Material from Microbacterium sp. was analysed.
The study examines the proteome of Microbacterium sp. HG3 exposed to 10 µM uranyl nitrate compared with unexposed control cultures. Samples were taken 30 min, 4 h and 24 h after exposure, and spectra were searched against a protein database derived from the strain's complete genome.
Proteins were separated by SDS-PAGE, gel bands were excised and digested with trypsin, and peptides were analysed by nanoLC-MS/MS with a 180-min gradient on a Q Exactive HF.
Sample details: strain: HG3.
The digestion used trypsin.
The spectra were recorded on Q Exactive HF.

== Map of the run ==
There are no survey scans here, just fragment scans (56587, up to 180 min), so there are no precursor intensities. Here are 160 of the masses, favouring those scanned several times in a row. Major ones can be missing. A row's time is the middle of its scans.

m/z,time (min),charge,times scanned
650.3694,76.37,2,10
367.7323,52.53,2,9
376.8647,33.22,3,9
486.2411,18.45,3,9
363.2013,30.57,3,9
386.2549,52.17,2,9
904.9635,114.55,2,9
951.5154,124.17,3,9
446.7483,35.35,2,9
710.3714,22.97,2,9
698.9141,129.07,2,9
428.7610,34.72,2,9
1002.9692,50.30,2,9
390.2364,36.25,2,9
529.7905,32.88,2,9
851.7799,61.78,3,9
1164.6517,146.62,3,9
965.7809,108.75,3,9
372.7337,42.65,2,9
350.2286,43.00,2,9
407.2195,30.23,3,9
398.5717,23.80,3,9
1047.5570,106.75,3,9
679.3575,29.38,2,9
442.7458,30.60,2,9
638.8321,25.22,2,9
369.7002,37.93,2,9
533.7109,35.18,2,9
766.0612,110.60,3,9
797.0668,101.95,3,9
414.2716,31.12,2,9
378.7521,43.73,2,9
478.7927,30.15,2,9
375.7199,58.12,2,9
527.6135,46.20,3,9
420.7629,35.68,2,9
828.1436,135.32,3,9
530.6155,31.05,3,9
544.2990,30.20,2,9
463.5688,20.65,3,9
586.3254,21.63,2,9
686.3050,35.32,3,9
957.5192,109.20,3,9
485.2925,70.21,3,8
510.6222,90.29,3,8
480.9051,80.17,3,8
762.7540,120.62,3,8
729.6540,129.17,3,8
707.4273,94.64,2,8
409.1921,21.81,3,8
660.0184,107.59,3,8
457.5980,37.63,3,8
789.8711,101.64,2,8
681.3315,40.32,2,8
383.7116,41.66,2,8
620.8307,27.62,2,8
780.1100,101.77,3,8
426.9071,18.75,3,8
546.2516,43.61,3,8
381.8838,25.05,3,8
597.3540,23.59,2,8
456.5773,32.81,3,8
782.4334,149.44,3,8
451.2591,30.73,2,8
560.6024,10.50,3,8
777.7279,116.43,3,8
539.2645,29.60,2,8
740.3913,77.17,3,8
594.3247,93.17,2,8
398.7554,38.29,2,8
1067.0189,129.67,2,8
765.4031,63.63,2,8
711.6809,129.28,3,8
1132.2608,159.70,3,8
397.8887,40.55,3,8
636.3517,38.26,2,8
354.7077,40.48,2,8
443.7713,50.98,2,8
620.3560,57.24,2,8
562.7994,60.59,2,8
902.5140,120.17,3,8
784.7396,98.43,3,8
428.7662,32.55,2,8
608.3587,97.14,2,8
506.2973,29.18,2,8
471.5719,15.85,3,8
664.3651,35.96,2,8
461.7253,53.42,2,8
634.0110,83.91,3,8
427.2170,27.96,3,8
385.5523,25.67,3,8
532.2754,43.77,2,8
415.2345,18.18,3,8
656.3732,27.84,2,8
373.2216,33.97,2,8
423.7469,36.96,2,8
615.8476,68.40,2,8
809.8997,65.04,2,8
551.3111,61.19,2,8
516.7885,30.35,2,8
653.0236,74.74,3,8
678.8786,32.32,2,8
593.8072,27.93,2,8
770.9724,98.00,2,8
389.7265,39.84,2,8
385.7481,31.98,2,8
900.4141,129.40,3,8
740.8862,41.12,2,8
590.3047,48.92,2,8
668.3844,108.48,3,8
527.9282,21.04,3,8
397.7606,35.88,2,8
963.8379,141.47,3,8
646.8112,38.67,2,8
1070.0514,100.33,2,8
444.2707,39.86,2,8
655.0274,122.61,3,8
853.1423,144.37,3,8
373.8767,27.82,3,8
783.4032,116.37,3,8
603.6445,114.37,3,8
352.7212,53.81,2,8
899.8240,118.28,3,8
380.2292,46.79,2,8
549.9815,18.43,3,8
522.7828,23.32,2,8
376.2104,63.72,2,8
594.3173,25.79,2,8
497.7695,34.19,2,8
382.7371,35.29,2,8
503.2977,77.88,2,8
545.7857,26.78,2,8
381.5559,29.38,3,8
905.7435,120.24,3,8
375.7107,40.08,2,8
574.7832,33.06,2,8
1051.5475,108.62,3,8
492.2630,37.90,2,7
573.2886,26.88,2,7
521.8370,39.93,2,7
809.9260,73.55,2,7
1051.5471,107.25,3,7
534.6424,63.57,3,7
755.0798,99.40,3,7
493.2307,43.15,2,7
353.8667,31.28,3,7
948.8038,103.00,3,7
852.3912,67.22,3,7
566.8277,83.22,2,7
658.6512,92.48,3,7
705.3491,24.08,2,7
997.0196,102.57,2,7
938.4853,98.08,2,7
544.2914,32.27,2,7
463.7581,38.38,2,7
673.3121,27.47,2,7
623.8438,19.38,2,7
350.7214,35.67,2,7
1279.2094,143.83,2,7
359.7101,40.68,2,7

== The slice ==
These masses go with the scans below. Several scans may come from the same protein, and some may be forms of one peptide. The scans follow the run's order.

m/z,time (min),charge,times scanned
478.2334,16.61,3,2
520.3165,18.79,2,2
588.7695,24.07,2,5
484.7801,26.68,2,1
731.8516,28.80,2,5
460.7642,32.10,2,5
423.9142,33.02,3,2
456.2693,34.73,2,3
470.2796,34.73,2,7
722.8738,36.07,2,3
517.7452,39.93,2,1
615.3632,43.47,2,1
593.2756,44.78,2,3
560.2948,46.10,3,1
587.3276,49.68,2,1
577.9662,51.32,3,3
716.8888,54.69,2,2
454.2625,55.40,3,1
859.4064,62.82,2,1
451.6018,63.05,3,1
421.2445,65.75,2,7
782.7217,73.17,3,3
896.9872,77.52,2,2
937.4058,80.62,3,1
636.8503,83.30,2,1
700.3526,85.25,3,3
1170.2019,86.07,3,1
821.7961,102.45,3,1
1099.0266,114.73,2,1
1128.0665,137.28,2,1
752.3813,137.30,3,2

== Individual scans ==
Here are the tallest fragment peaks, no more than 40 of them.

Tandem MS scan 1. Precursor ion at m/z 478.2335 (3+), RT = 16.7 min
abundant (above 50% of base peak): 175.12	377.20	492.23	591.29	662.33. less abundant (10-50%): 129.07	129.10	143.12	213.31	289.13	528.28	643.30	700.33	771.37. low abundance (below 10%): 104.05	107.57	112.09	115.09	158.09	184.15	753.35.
Potential peptides:
1. GAKEAADGAAVDAMR 0.99
Marked peaks: y4 = 492.23, y5 = 591.29, y3 = 377.20, y1 = 175.12, y6 = 662.33, b8 = 700.33, b9 = 771.37, b2 = 129.07, y2-NH3 = 289.13, b7 = 643.30, b6 = 528.28, b9-H2O = 753.35, y1-NH3 = 158.09, imm M = 104.05, imm R-NH3 = 112.09

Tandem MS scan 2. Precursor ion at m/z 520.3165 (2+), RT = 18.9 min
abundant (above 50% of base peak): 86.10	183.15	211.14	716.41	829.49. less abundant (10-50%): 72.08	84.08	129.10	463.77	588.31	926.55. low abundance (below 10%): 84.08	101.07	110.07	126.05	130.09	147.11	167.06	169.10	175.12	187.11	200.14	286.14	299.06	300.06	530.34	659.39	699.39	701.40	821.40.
Potential peptides:
1. LPIGENIRK 0.99
Marked peaks: a2 = 183.15, y6 = 716.41, b2 = 211.14, imm L/I = 86.10, y7 = 829.49, y1-H2O = 129.10, imm K-NH3 = 84.08, y8 = 926.55, y8^2 = 463.77, y1 = 147.11, y5 = 659.39, y4 = 530.34, y1-NH3 = 130.09

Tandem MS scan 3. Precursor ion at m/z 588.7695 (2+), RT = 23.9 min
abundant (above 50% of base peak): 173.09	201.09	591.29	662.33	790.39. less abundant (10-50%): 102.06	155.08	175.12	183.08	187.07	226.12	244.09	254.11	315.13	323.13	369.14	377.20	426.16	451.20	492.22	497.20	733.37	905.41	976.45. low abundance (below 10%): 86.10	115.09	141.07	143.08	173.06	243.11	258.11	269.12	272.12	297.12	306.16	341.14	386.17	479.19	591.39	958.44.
Relative to scan 1, the neutral mass is about 256.15 Da lighter. Shared peaks include scan 1's y1, y3, y4, y5 and y6. Shifted by that mass: that scan's b6 to 272.12 (b3 here).
Potential peptides:
1. EAADGAAVDAMR 0.99
Marked peaks: y6 = 662.33, y8 = 790.39, a2 = 173.09, b2 = 201.09, y5 = 591.29, y9 = 905.41, y3 = 377.20, y4 = 492.22, y10 = 976.45, internal ADG = 244.09, b2-H2O = 183.08, b5-H2O = 426.16, y1 = 175.12, y7 = 733.37, b3-H2O = 254.11, internal AD = 187.07, internal AADG = 315.13, a1 = 102.06, b6-H2O = 497.20, b4-H2O = 369.14, internal AAD = 258.11, internal DG = 173.06, internal AA-CO = 115.09, b3 = 272.12, internal AA = 143.08, y10-H2O = 958.44, y2 = 306.16

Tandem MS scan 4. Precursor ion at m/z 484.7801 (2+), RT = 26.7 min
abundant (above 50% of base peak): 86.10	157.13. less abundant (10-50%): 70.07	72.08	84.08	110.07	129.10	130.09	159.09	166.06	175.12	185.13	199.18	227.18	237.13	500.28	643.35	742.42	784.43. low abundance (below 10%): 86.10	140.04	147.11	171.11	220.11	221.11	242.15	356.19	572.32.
Potential peptides:
1. AIGAGVPVER 0.90
Marked peaks: imm L/I = 86.10, a2 = 157.13, y8 = 784.43, imm P = 70.07, imm V = 72.08, y1 = 175.12, y4 = 500.28, b2 = 185.13, b3 = 242.15, internal IG = 171.11

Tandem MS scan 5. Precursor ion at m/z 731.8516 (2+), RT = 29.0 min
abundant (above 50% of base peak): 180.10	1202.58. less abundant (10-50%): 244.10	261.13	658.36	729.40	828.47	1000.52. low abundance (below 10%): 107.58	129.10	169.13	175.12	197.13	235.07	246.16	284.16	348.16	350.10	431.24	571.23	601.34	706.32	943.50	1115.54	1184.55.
Potential peptides:
1. LM(+15.99)SDGDVAGGINAAR 0.99
Marked peaks: y13 = 1202.58, y8 = 729.40, y7 = 658.36, y9 = 828.47, y11 = 1000.52, b2 = 261.13, y12 = 1115.54, y1 = 175.12, y6 = 601.34, y4 = 431.24, b2-CH4SO = 197.13, y10 = 943.50, b3 = 348.16, internal M(+15.99)S = 235.07, y2 = 246.16, internal M(+15.99)SD = 350.10, b6-CH4SO = 571.23, b3-CH4SO = 284.16

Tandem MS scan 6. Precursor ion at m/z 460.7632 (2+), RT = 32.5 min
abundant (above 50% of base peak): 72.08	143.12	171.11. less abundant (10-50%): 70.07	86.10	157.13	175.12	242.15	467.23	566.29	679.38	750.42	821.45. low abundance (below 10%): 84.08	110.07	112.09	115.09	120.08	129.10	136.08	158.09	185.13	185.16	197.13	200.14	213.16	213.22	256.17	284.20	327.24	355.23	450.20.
Potential peptides:
1. VAALVYER 0.99
Marked peaks: imm V = 72.08, b2 = 171.11, a2 = 143.12, y6 = 750.42, y4 = 566.29, imm L/I = 86.10, y1 = 175.12, b3 = 242.15, y3 = 467.23, y7 = 821.45, y5 = 679.38, internal AL-CO = 157.13, internal AL = 185.13, imm Y = 136.08, y3-NH3 = 450.20, internal AAL = 256.17, y1-NH3 = 158.09, internal LV-CO = 185.16, b4 = 355.23, imm R-NH3 = 112.09, internal LV = 213.16, a4 = 327.24, internal ALV = 284.20

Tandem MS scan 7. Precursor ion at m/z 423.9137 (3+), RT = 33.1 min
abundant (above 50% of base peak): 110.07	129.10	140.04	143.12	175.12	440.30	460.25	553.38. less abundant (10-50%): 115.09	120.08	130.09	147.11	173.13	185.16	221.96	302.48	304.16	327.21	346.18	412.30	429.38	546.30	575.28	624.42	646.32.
Potential peptides:
1. RVAILAADGVER 0.99
Marked peaks: y1 = 175.12, y4 = 460.25, b4 = 440.30, b5 = 553.38, b2-NH3^2 = 120.08, y5 = 575.28, b6 = 624.42, y2 = 304.16, a4 = 412.30, b3 = 327.21, y6 = 646.32

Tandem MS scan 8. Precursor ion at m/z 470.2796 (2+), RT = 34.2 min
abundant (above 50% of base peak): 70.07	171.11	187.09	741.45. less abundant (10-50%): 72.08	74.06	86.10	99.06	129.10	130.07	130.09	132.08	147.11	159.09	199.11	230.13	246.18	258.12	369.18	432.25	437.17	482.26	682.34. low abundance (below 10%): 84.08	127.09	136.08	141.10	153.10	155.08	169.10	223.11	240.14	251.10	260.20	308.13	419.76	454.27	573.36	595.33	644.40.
Potential peptides:
1. TPPAAELIK 0.99
Marked peaks: imm P = 70.07, a2 = 171.11, y7 = 741.45, b2 = 199.11, y1 = 147.11, internal PAAEL = 482.26, imm L/I = 86.10, y1-H2O = 129.10, internal PAAE = 369.18, y1-NH3 = 130.09, a1 = 74.06, imm K-NH3 = 84.08, y6 = 644.40, y5 = 573.36, y2 = 260.20, internal PAA = 240.14, y8^2 = 419.76, internal PA-CO = 141.10, internal PA = 169.10

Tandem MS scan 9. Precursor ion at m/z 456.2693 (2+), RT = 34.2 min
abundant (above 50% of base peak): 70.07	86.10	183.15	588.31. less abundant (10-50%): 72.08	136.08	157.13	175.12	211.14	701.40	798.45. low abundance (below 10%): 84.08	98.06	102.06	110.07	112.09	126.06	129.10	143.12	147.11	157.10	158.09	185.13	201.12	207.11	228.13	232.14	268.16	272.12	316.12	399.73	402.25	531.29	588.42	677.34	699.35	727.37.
Against scan 2, this peptide measures about 128.09 Da lighter. Shared peaks include that scan's b2. Shifted by that mass: scan 2's y4 to 402.25 (y3 here), y5 to 531.29 (y4 here), y6 to 588.31 (y5 here), y7 to 701.40 (y6 here), y8 to 798.45 (y7 here).
Potential peptides:
1. LPIGENIR 0.99
Marked peaks: imm P = 70.07, a2 = 183.15, imm L/I = 86.10, y5 = 588.31, y6 = 701.40, b2 = 211.14, y7 = 798.45, y1 = 175.12, y7^2 = 399.73, y4 = 531.29, y3 = 402.25, internal NI = 228.13, internal PIG = 268.16, y1-NH3 = 158.09, imm R-NH3 = 112.09, imm E = 102.06

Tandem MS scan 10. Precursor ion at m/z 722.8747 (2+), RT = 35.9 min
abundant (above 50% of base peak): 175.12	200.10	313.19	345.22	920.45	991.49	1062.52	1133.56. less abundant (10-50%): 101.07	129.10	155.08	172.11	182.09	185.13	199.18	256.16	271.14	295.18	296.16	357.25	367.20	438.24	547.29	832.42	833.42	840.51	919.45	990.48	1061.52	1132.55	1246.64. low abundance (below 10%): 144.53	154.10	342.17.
Potential peptides:
1. QALAAASGVESDGIR 0.99
Marked peaks: b2 = 200.10, y1 = 175.12, y3 = 345.22, b3 = 313.19, b3-NH3 = 296.16, b2-H2O = 182.09, y9 = 919.45, y10 = 990.48, a2 = 172.11, y8 = 832.42, y11 = 1061.52, b4-NH3 = 367.20, b5-NH3 = 438.24, internal AL = 185.13, a1 = 101.07, y12 = 1132.55, b3-H2O = 295.18, y5 = 547.29, internal ALA = 256.16

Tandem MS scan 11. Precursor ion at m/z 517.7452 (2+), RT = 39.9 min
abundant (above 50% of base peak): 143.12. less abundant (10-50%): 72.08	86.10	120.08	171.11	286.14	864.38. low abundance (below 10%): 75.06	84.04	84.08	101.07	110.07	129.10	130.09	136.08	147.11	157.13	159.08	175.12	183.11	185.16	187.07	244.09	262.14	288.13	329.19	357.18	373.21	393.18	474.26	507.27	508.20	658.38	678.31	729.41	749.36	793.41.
Potential peptides:
1. GIDAGLDMDK 0.99
Marked peaks: a2 = 143.12, imm L/I = 86.10, b2 = 171.11, y8 = 864.38, b3 = 286.14, y7 = 749.36, y6 = 678.31, y3 = 393.18, y1 = 147.11, imm K-NH3 = 84.08, y1-H2O = 129.10, internal DA-CO = 159.08, y2 = 262.14, y4 = 508.20, internal DAG = 244.09, b4 = 357.18, y1-NH3 = 130.09, internal DA = 187.07

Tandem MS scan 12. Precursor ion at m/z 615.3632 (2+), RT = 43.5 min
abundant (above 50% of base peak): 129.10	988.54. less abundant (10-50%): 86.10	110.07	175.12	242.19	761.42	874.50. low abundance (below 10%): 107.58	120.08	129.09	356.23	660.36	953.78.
Potential peptides:
1. LKNLTSDLIGR 0.99
Marked peaks: y9 = 988.54, imm L/I = 86.10, y1 = 175.12, y7 = 761.42, y8 = 874.50, b2 = 242.19, y6 = 660.36, b3 = 356.23

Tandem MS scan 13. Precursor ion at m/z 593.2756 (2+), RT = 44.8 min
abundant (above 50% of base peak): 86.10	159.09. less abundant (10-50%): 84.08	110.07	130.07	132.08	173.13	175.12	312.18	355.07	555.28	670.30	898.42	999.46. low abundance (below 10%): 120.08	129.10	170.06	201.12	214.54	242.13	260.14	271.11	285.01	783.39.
Potential peptides:
1. WTDLDGWHR 0.99
Marked peaks: imm W = 159.09, imm L/I = 86.10, y4 = 555.28, y1 = 175.12, y7 = 898.42, y8 = 999.46, y5 = 670.30, imm H = 110.07, y2 = 312.18, y6 = 783.39, a2 = 260.14

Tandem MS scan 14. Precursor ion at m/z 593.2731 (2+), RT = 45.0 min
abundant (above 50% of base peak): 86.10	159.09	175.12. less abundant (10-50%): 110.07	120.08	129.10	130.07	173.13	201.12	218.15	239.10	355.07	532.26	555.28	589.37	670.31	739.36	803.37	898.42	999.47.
Same precursor as scan 13 and at about the same time. The peaks in common include that scan's y1, y4, y5, y7 and y8.
Potential peptides:
1. WTDLDGWHR 0.99
Marked peaks: imm W = 159.09, imm L/I = 86.10, y1 = 175.12, y7 = 898.42, y4 = 555.28, imm H = 110.07, y8 = 999.47, y5 = 670.31

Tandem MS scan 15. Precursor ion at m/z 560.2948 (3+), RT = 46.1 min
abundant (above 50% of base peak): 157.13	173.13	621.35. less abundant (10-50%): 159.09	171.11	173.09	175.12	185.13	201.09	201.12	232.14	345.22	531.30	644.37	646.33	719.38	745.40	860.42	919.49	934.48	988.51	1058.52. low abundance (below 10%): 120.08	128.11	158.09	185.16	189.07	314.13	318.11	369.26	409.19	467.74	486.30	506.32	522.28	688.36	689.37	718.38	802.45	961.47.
Potential peptides:
1. VLRHDPTDVDWLGR 0.99
Marked peaks: b5 = 621.35, y4 = 531.30, y5 = 646.33, y1 = 175.12, y7 = 860.42, y3 = 345.22, y6 = 745.40, imm W = 159.09, y9 = 1058.52, y2 = 232.14, b8 = 934.48, internal LG = 171.11, internal DPT = 314.13, y8 = 961.47, a2 = 185.16, y1-NH3 = 158.09, b3 = 369.26, b4 = 506.32, internal LRHD = 522.28, b8^2 = 467.74, internal RHD = 409.19

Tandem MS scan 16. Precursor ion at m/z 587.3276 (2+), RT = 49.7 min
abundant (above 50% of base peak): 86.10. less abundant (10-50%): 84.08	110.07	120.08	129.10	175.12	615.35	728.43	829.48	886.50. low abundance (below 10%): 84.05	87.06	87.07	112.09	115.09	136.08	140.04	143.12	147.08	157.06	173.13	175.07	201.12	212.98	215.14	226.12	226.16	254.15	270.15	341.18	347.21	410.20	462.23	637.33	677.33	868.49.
Potential peptides:
1. SSIGTLPLTER 0.99
Marked peaks: imm L/I = 86.10, y8 = 886.50, y5 = 615.35, y1 = 175.12, y7 = 829.48, y6 = 728.43, y8-H2O = 868.49, b3-H2O = 270.15, a2 = 147.08, internal SI-CO = 173.13, b2 = 175.07, b2-H2O = 157.06, internal SI = 201.12, imm E-H2O = 84.05, imm R-NH3 = 112.09, internal TL = 215.14

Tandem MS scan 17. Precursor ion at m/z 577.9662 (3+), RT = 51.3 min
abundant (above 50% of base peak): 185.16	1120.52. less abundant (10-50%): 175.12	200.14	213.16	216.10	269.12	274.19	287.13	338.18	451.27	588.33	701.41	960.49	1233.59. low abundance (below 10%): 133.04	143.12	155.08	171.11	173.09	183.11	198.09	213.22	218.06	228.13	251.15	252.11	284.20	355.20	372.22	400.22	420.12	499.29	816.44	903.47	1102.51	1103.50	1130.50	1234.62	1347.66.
Potential peptides:
1. IVATNIC(+57.02)GSDLHIYR 0.99
Marked peaks: a2 = 185.16, y9 = 1120.52, y8 = 960.49, b2 = 213.16, internal ATN = 287.13, internal TN = 216.10, internal NI-CO = 200.14, y2 = 338.18, internal ATN-H2O = 269.12, y5 = 701.41, y1 = 175.12, y3 = 451.27, y10 = 1233.59, y4 = 588.33, internal ATNI = 400.22, internal AT = 173.09, internal AT-H2O = 155.08, b3 = 284.20, imm C(cam) = 133.04, y7 = 903.47, internal VA-CO = 143.12, y6 = 816.44, internal NI = 228.13, y11 = 1347.66, y9-NH3 = 1103.50, y9-H2O = 1102.51, internal VA = 171.11, b5 = 499.29, internal LH = 251.15, internal C(+57.02)GSD = 420.12, internal C(+57.02)G = 218.06, internal TN-H2O = 198.09

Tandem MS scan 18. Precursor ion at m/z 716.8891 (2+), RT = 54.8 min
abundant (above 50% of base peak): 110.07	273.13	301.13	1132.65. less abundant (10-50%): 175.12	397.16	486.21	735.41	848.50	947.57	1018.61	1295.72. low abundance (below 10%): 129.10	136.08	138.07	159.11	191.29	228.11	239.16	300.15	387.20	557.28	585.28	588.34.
Potential peptides:
1. HYNAVIFATGAIR 0.99
Marked peaks: imm H = 110.07, y11 = 1132.65, b2 = 301.13, a2 = 273.13, y12 = 1295.72, y8 = 848.50, y9 = 947.57, y10 = 1018.61, b3-H2O = 397.16, y7 = 735.41, y1 = 175.12, b4 = 486.21, imm Y = 136.08, y6 = 588.34, b5 = 585.28, a5 = 557.28

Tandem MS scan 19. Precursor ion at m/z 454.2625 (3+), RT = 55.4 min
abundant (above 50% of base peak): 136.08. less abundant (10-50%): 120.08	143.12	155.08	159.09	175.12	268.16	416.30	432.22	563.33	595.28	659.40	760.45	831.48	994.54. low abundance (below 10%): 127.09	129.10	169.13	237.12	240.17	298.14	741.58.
Potential peptides:
1. LPGVYATGWIKR 0.70
2. VPGIYATGWIKR 0.20
3. IPGVYATGWIKR 0.10
Marked peaks (first sequence): imm Y = 136.08, internal PG = 155.08, y1 = 175.12, y5 = 659.40, y7 = 831.48, y3 = 416.30, y8 = 994.54, b3 = 268.16, y6 = 760.45, imm W = 159.09, internal PG-CO = 127.09, a3 = 240.17

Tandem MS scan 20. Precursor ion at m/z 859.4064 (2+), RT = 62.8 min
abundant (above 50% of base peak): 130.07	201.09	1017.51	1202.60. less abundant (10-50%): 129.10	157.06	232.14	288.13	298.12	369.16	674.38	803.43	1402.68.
Potential peptides:
1. EWAEGQDVESAANALK 0.90
Marked peaks: y12 = 1202.60, internal AE = 201.09, y10 = 1017.51, b2-H2O = 298.12, y7 = 674.38, b3-H2O = 369.16, y14 = 1402.68, a2 = 288.13, y1-H2O = 129.10, y8 = 803.43

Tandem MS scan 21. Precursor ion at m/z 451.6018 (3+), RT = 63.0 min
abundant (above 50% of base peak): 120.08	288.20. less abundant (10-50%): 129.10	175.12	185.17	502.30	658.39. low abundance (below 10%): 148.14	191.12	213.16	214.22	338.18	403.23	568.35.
Potential peptides:
1. LVTGPAGVGVVDIR 0.90
Marked peaks: y2 = 288.20, y1 = 175.12, a2 = 185.17, y6 = 658.39, y4 = 502.30, y3 = 403.23, b2 = 213.16

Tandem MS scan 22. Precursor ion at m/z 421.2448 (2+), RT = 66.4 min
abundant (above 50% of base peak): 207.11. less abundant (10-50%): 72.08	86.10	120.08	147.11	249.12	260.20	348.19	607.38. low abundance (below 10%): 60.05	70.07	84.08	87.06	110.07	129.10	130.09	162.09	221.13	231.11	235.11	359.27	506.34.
Potential peptides:
1. SFTFVLK 0.99
Marked peaks: a2 = 207.11, imm F = 120.08, y5 = 607.38, internal FT = 249.12, imm V = 72.08, imm L/I = 86.10, y2 = 260.20, internal TFV = 348.19, y1 = 147.11, a1 = 60.05, y4 = 506.34, imm K-NH3 = 84.08, y1-H2O = 129.10, internal FT-CO = 221.13, b2 = 235.11, y3 = 359.27, y1-NH3 = 130.09, internal FT-H2O = 231.11

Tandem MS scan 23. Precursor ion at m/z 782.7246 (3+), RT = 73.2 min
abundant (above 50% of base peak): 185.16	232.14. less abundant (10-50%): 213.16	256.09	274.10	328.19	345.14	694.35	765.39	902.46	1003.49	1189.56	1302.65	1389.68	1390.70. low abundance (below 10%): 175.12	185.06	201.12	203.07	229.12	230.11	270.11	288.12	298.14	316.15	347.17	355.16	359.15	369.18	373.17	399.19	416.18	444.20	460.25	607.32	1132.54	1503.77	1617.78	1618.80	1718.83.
Potential peptides:
1. VIDSAAATDLSLGETHASFLDGR 0.99
Marked peaks: a2 = 185.16, y2 = 232.14, y11 = 1189.56, b2 = 213.16, internal DSA-H2O = 256.09, y13 = 1389.68, y7 = 765.39, internal DSA = 274.10, y8 = 902.46, y6 = 694.35, y12 = 1302.65, y9 = 1003.49, internal DSAA = 345.14, b3 = 328.19, internal DS = 203.07, internal ID = 229.12, internal SAA = 230.11, y4 = 460.25, y1 = 175.12, y3 = 347.17, internal ATD = 288.12, internal AATD = 359.15, internal DS-H2O = 185.06, internal IDS = 316.15, y16 = 1718.83, internal IDS-H2O = 298.14, internal LS = 201.12, internal ATD-H2O = 270.11, y10 = 1132.54, y5 = 607.32, y15 = 1617.78

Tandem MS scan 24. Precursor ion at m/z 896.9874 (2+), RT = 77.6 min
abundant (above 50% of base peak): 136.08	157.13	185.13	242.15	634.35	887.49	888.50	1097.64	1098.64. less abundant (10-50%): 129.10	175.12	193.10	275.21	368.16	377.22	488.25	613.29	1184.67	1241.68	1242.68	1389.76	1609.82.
Potential peptides:
1. AIGYFGSPLPGVPFDKK 0.99
Marked peaks: y5 = 634.35, y8 = 887.49, a2 = 157.13, y10 isotope = 1098.64, b3 = 242.15, imm Y = 136.08, y10 = 1097.64, b2 = 185.13, y1-H2O = 129.10, internal PFDK = 488.25, y2 = 275.21, y12 = 1241.68, internal GYF = 368.16, y11 = 1184.67

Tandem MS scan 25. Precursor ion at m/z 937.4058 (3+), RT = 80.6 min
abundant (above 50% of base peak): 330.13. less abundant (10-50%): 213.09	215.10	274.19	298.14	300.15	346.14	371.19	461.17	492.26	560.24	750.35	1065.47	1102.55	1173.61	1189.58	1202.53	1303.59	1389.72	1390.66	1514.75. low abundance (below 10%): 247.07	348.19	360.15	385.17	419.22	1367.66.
Potential peptides:
1. DVDMVVYDEDFDYDDAAKDAVASNK 0.90
Marked peaks: b3 = 330.13, b2 = 215.10, b4 = 461.17, internal VDM = 346.14, b5 = 560.24, y4 = 419.22, y3 = 348.19

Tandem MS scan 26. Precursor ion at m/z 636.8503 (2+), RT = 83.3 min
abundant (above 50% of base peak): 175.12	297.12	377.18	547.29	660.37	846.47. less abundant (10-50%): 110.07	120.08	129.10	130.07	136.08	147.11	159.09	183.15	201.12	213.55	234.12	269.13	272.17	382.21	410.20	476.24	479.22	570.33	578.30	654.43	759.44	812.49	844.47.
Potential peptides:
1. QNALSVIAVSDR 0.99
Marked peaks: y8 = 846.47, y6 = 660.37, b3-NH3 = 297.12, y1 = 175.12, y5 = 547.29, y3 = 377.18, b4-NH3 = 410.20, y7 = 759.44, y4 = 476.24, internal LS = 201.12

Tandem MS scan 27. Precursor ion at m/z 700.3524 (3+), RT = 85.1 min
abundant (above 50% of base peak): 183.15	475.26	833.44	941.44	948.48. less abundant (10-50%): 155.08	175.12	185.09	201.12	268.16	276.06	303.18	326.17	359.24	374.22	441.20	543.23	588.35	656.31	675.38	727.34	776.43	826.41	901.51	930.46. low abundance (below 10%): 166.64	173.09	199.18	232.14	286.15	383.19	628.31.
Potential peptides:
1. GPLC(+57.02)DIAVDPIDGTSLTAAGR 0.99
Marked peaks: y10 = 948.48, y5 = 475.26, b9 = 941.44, y9 = 833.44, internal DPI = 326.17, y7 = 675.38, y4 = 374.22, y10-H2O = 930.46, y6 = 588.35, b8 = 826.41, y1 = 175.12, b7 = 727.34, b2 = 155.08, y8 = 776.43, internal SL = 201.12, b6 = 656.31, y3 = 303.18, b5 = 543.23, b3 = 268.16, internal C(+57.02)D = 276.06, internal DPID = 441.20, y13-H2O^2 = 628.31, internal AVDP = 383.19, internal TA = 173.09, y2 = 232.14, y3-NH3 = 286.15

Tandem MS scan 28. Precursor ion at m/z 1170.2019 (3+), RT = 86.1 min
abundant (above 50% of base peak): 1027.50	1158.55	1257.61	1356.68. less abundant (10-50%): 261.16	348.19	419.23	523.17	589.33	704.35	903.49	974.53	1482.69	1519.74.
Potential peptides:
1. ELGELRDVDMVVYDEDFDYDDAAKDAVASNK isolated at M+1 0.90
Marked peaks: b12 = 1356.68, b11 = 1257.61, b10 = 1158.55, b9 = 1027.50, y3 = 348.19, y4 = 419.23, y7 = 704.35, y9 = 903.49, b13 = 1519.74, y2 = 261.16, y14 = 1482.69, internal YDED = 523.17, y6 = 589.33, y10 = 974.53

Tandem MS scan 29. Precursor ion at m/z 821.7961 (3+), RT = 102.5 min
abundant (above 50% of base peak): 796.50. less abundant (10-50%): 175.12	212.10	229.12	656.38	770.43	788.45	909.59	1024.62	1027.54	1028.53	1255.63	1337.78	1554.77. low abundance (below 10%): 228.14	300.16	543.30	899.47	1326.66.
Potential peptides:
1. RVTWLNEQVEALDLPNVVVLR 0.99
Marked peaks: y7 = 796.50, y9 = 1024.62, y8 = 909.59, b8 = 1027.54, y1 = 175.12, internal VE = 229.12, internal PN = 212.10, b5 = 656.38, b6 = 770.43, y12 = 1337.78, b13 = 1554.77, b10 = 1255.63, b4 = 543.30, b11 = 1326.66, b7 = 899.47

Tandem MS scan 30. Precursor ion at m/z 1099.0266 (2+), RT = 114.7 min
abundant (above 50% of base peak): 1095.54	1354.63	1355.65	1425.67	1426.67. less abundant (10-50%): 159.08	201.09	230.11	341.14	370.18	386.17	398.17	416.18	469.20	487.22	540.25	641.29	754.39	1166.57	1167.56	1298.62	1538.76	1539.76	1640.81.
Potential peptides:
1. TGAADAATIAGMAPDEFLEAFK 0.90
Marked peaks: y13 isotope = 1426.67, y12 = 1354.63, y13 = 1425.67, y9 = 1095.54, y10 = 1166.57, b8-H2O = 641.29, b5-H2O = 398.17, b5 = 416.18, b6-H2O = 469.20, b3 = 230.11, b6 = 487.22, internal EA = 201.09, y14 = 1538.76, b7-H2O = 540.25, b2 = 159.08

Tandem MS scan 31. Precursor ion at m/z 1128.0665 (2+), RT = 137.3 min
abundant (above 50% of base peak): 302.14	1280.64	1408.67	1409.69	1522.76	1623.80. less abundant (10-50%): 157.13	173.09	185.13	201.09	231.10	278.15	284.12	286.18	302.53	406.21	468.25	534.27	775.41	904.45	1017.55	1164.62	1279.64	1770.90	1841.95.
Potential peptides:
1. LATEAFTLEDFLEQLQQMK 0.99
Marked peaks: internal ATE = 302.14, y11 = 1408.67, y4 = 534.27, b5-H2O = 468.25, internal TE = 231.10, y10 = 1279.64, y9 = 1164.62, y7 = 904.45, y2 = 278.15, a2 = 157.13, y6 = 775.41, b2 = 185.13, internal ATE-H2O = 284.12, internal AT = 173.09, y8 = 1017.55, y3 = 406.21, b3 = 286.18, internal EA = 201.09

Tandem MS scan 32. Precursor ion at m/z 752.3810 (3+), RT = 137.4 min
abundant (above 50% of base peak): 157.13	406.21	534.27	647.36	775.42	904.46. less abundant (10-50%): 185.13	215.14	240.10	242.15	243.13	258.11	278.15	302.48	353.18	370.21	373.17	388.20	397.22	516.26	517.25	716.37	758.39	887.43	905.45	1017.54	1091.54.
The same neutral mass as scan 31, in a different charge state and at about the same time. Recurring here: that scan's b2, y2, y3, y4, y6, y7 and y8.
Potential peptides:
1. LATEAFTLEDFLEQLQQMK 0.99
Marked peaks: y7 = 904.46, a2 = 157.13, y4 = 534.27, y3 = 406.21, y5 = 647.36, y6 = 775.42, b2 = 185.13, internal LE = 243.13, y2 = 278.15, internal EQ-H2O = 240.10, y4-NH3 = 517.25, internal TL = 215.14, internal QL = 242.15, y6-NH3 = 758.39, b7-H2O = 716.37, y4-H2O = 516.26, y3-H2O = 388.20, internal QLQ = 370.21, y8 = 1017.54, y7-NH3 = 887.43, b10 = 1091.54, internal EQ = 258.11, internal ATEA = 373.17

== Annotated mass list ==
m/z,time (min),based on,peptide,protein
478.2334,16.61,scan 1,GAKEAADGAAVDAMR,glpX
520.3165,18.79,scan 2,LPIGENIRK,glpX
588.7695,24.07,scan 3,EAADGAAVDAMR,glpX
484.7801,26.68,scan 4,AIGAGVPVER,-
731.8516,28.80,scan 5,LM(+15.99)SDGDVAGGINAAR,glpX
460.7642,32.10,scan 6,VAALVYER,ferredoxin--NADP(+) reductase (A0AAJ5SKX8)
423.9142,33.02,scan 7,RVAILAADGVER,-
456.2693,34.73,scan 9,LPIGENIR,glpX
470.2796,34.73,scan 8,TPPAAELIK,rplK
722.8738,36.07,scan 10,QALAAASGVESDGIR,-
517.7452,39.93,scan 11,GIDAGLDMDK,glpX
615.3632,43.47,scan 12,LKNLTSDLIGR,Deoxyguanosinetriphosphate triphosphohydrolase (A0AAD4A0A5)
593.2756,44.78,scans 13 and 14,WTDLDGWHR,ferredoxin--NADP(+) reductase (A0AAJ5SKX8)
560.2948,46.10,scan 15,VLRHDPTDVDWLGR,-
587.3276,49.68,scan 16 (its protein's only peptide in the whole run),SSIGTLPLTER,Dicarboxylate/amino acid:cation symporter (A0ACD4B4E3) (rests on one peptide)
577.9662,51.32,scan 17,IVATNIC(+57.02)GSDLHIYR,-
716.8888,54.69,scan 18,HYNAVIFATGAIR,ferredoxin--NADP(+) reductase (A0AAJ5SKX8)
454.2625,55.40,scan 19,LPGVYATGWIKR (uncertain),"a variant or close relative of ferredoxin--NADP(+) reductase (A0AAJ5SKX8), if the peptide is right"
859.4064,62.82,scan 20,EWAEGQDVESAANALK,-
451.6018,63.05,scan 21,LVTGPAGVGVVDIR,glpX
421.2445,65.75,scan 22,SFTFVLK,a variant or close relative of rplK
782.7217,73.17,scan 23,VIDSAAATDLSLGETHASFLDGR,-
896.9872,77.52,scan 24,AIGYFGSPLPGVPFDKK,ferredoxin--NADP(+) reductase (A0AAJ5SKX8)
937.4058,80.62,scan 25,DVDMVVYDEDFDYDDAAKDAVASNK,ferredoxin--NADP(+) reductase (A0AAJ5SKX8)
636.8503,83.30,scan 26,QNALSVIAVSDR,glpX
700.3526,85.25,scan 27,GPLC(+57.02)DIAVDPIDGTSLTAAGR,glpX
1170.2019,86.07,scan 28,ELGELRDVDMVVYDEDFDYDDAAKDAVASNK isolated at M+1,ferredoxin--NADP(+) reductase (A0AAJ5SKX8)
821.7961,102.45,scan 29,RVTWLNEQVEALDLPNVVVLR,-
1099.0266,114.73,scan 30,TGAADAATIAGMAPDEFLEAFK,-
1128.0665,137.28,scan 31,LATEAFTLEDFLEQLQQMK,-
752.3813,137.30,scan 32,LATEAFTLEDFLEQLQQMK,-

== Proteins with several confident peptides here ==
- Scans 1, 2, 3, 5, 9, 11, 21, 26 and 27: 9 peptides of Class II fructose-bisphosphatase (glpX, A0ACD4B3B9, Microbacterium maritypicum). These scans cover residues 39-53, 89-121, 136-158, 196-210 and 256-265 of its 328 residues.
- Scans 6, 13, 14, 18, 24, 25 and 28: 6 peptides of ferredoxin--NADP(+) reductase (PWF71_13845, A0AAJ5SKX8, Microbacterium maritypicum). These scans cover residues 93-105, 210-240, 288-295, 321-337 and 417-425 of its 457 residues. Scan 19 may belong here too.
- Scans 8 and 22: 2 peptides of Large ribosomal subunit protein uL11 (rplK, A0A147F368, Microbacterium testaceum) or of its close relatives.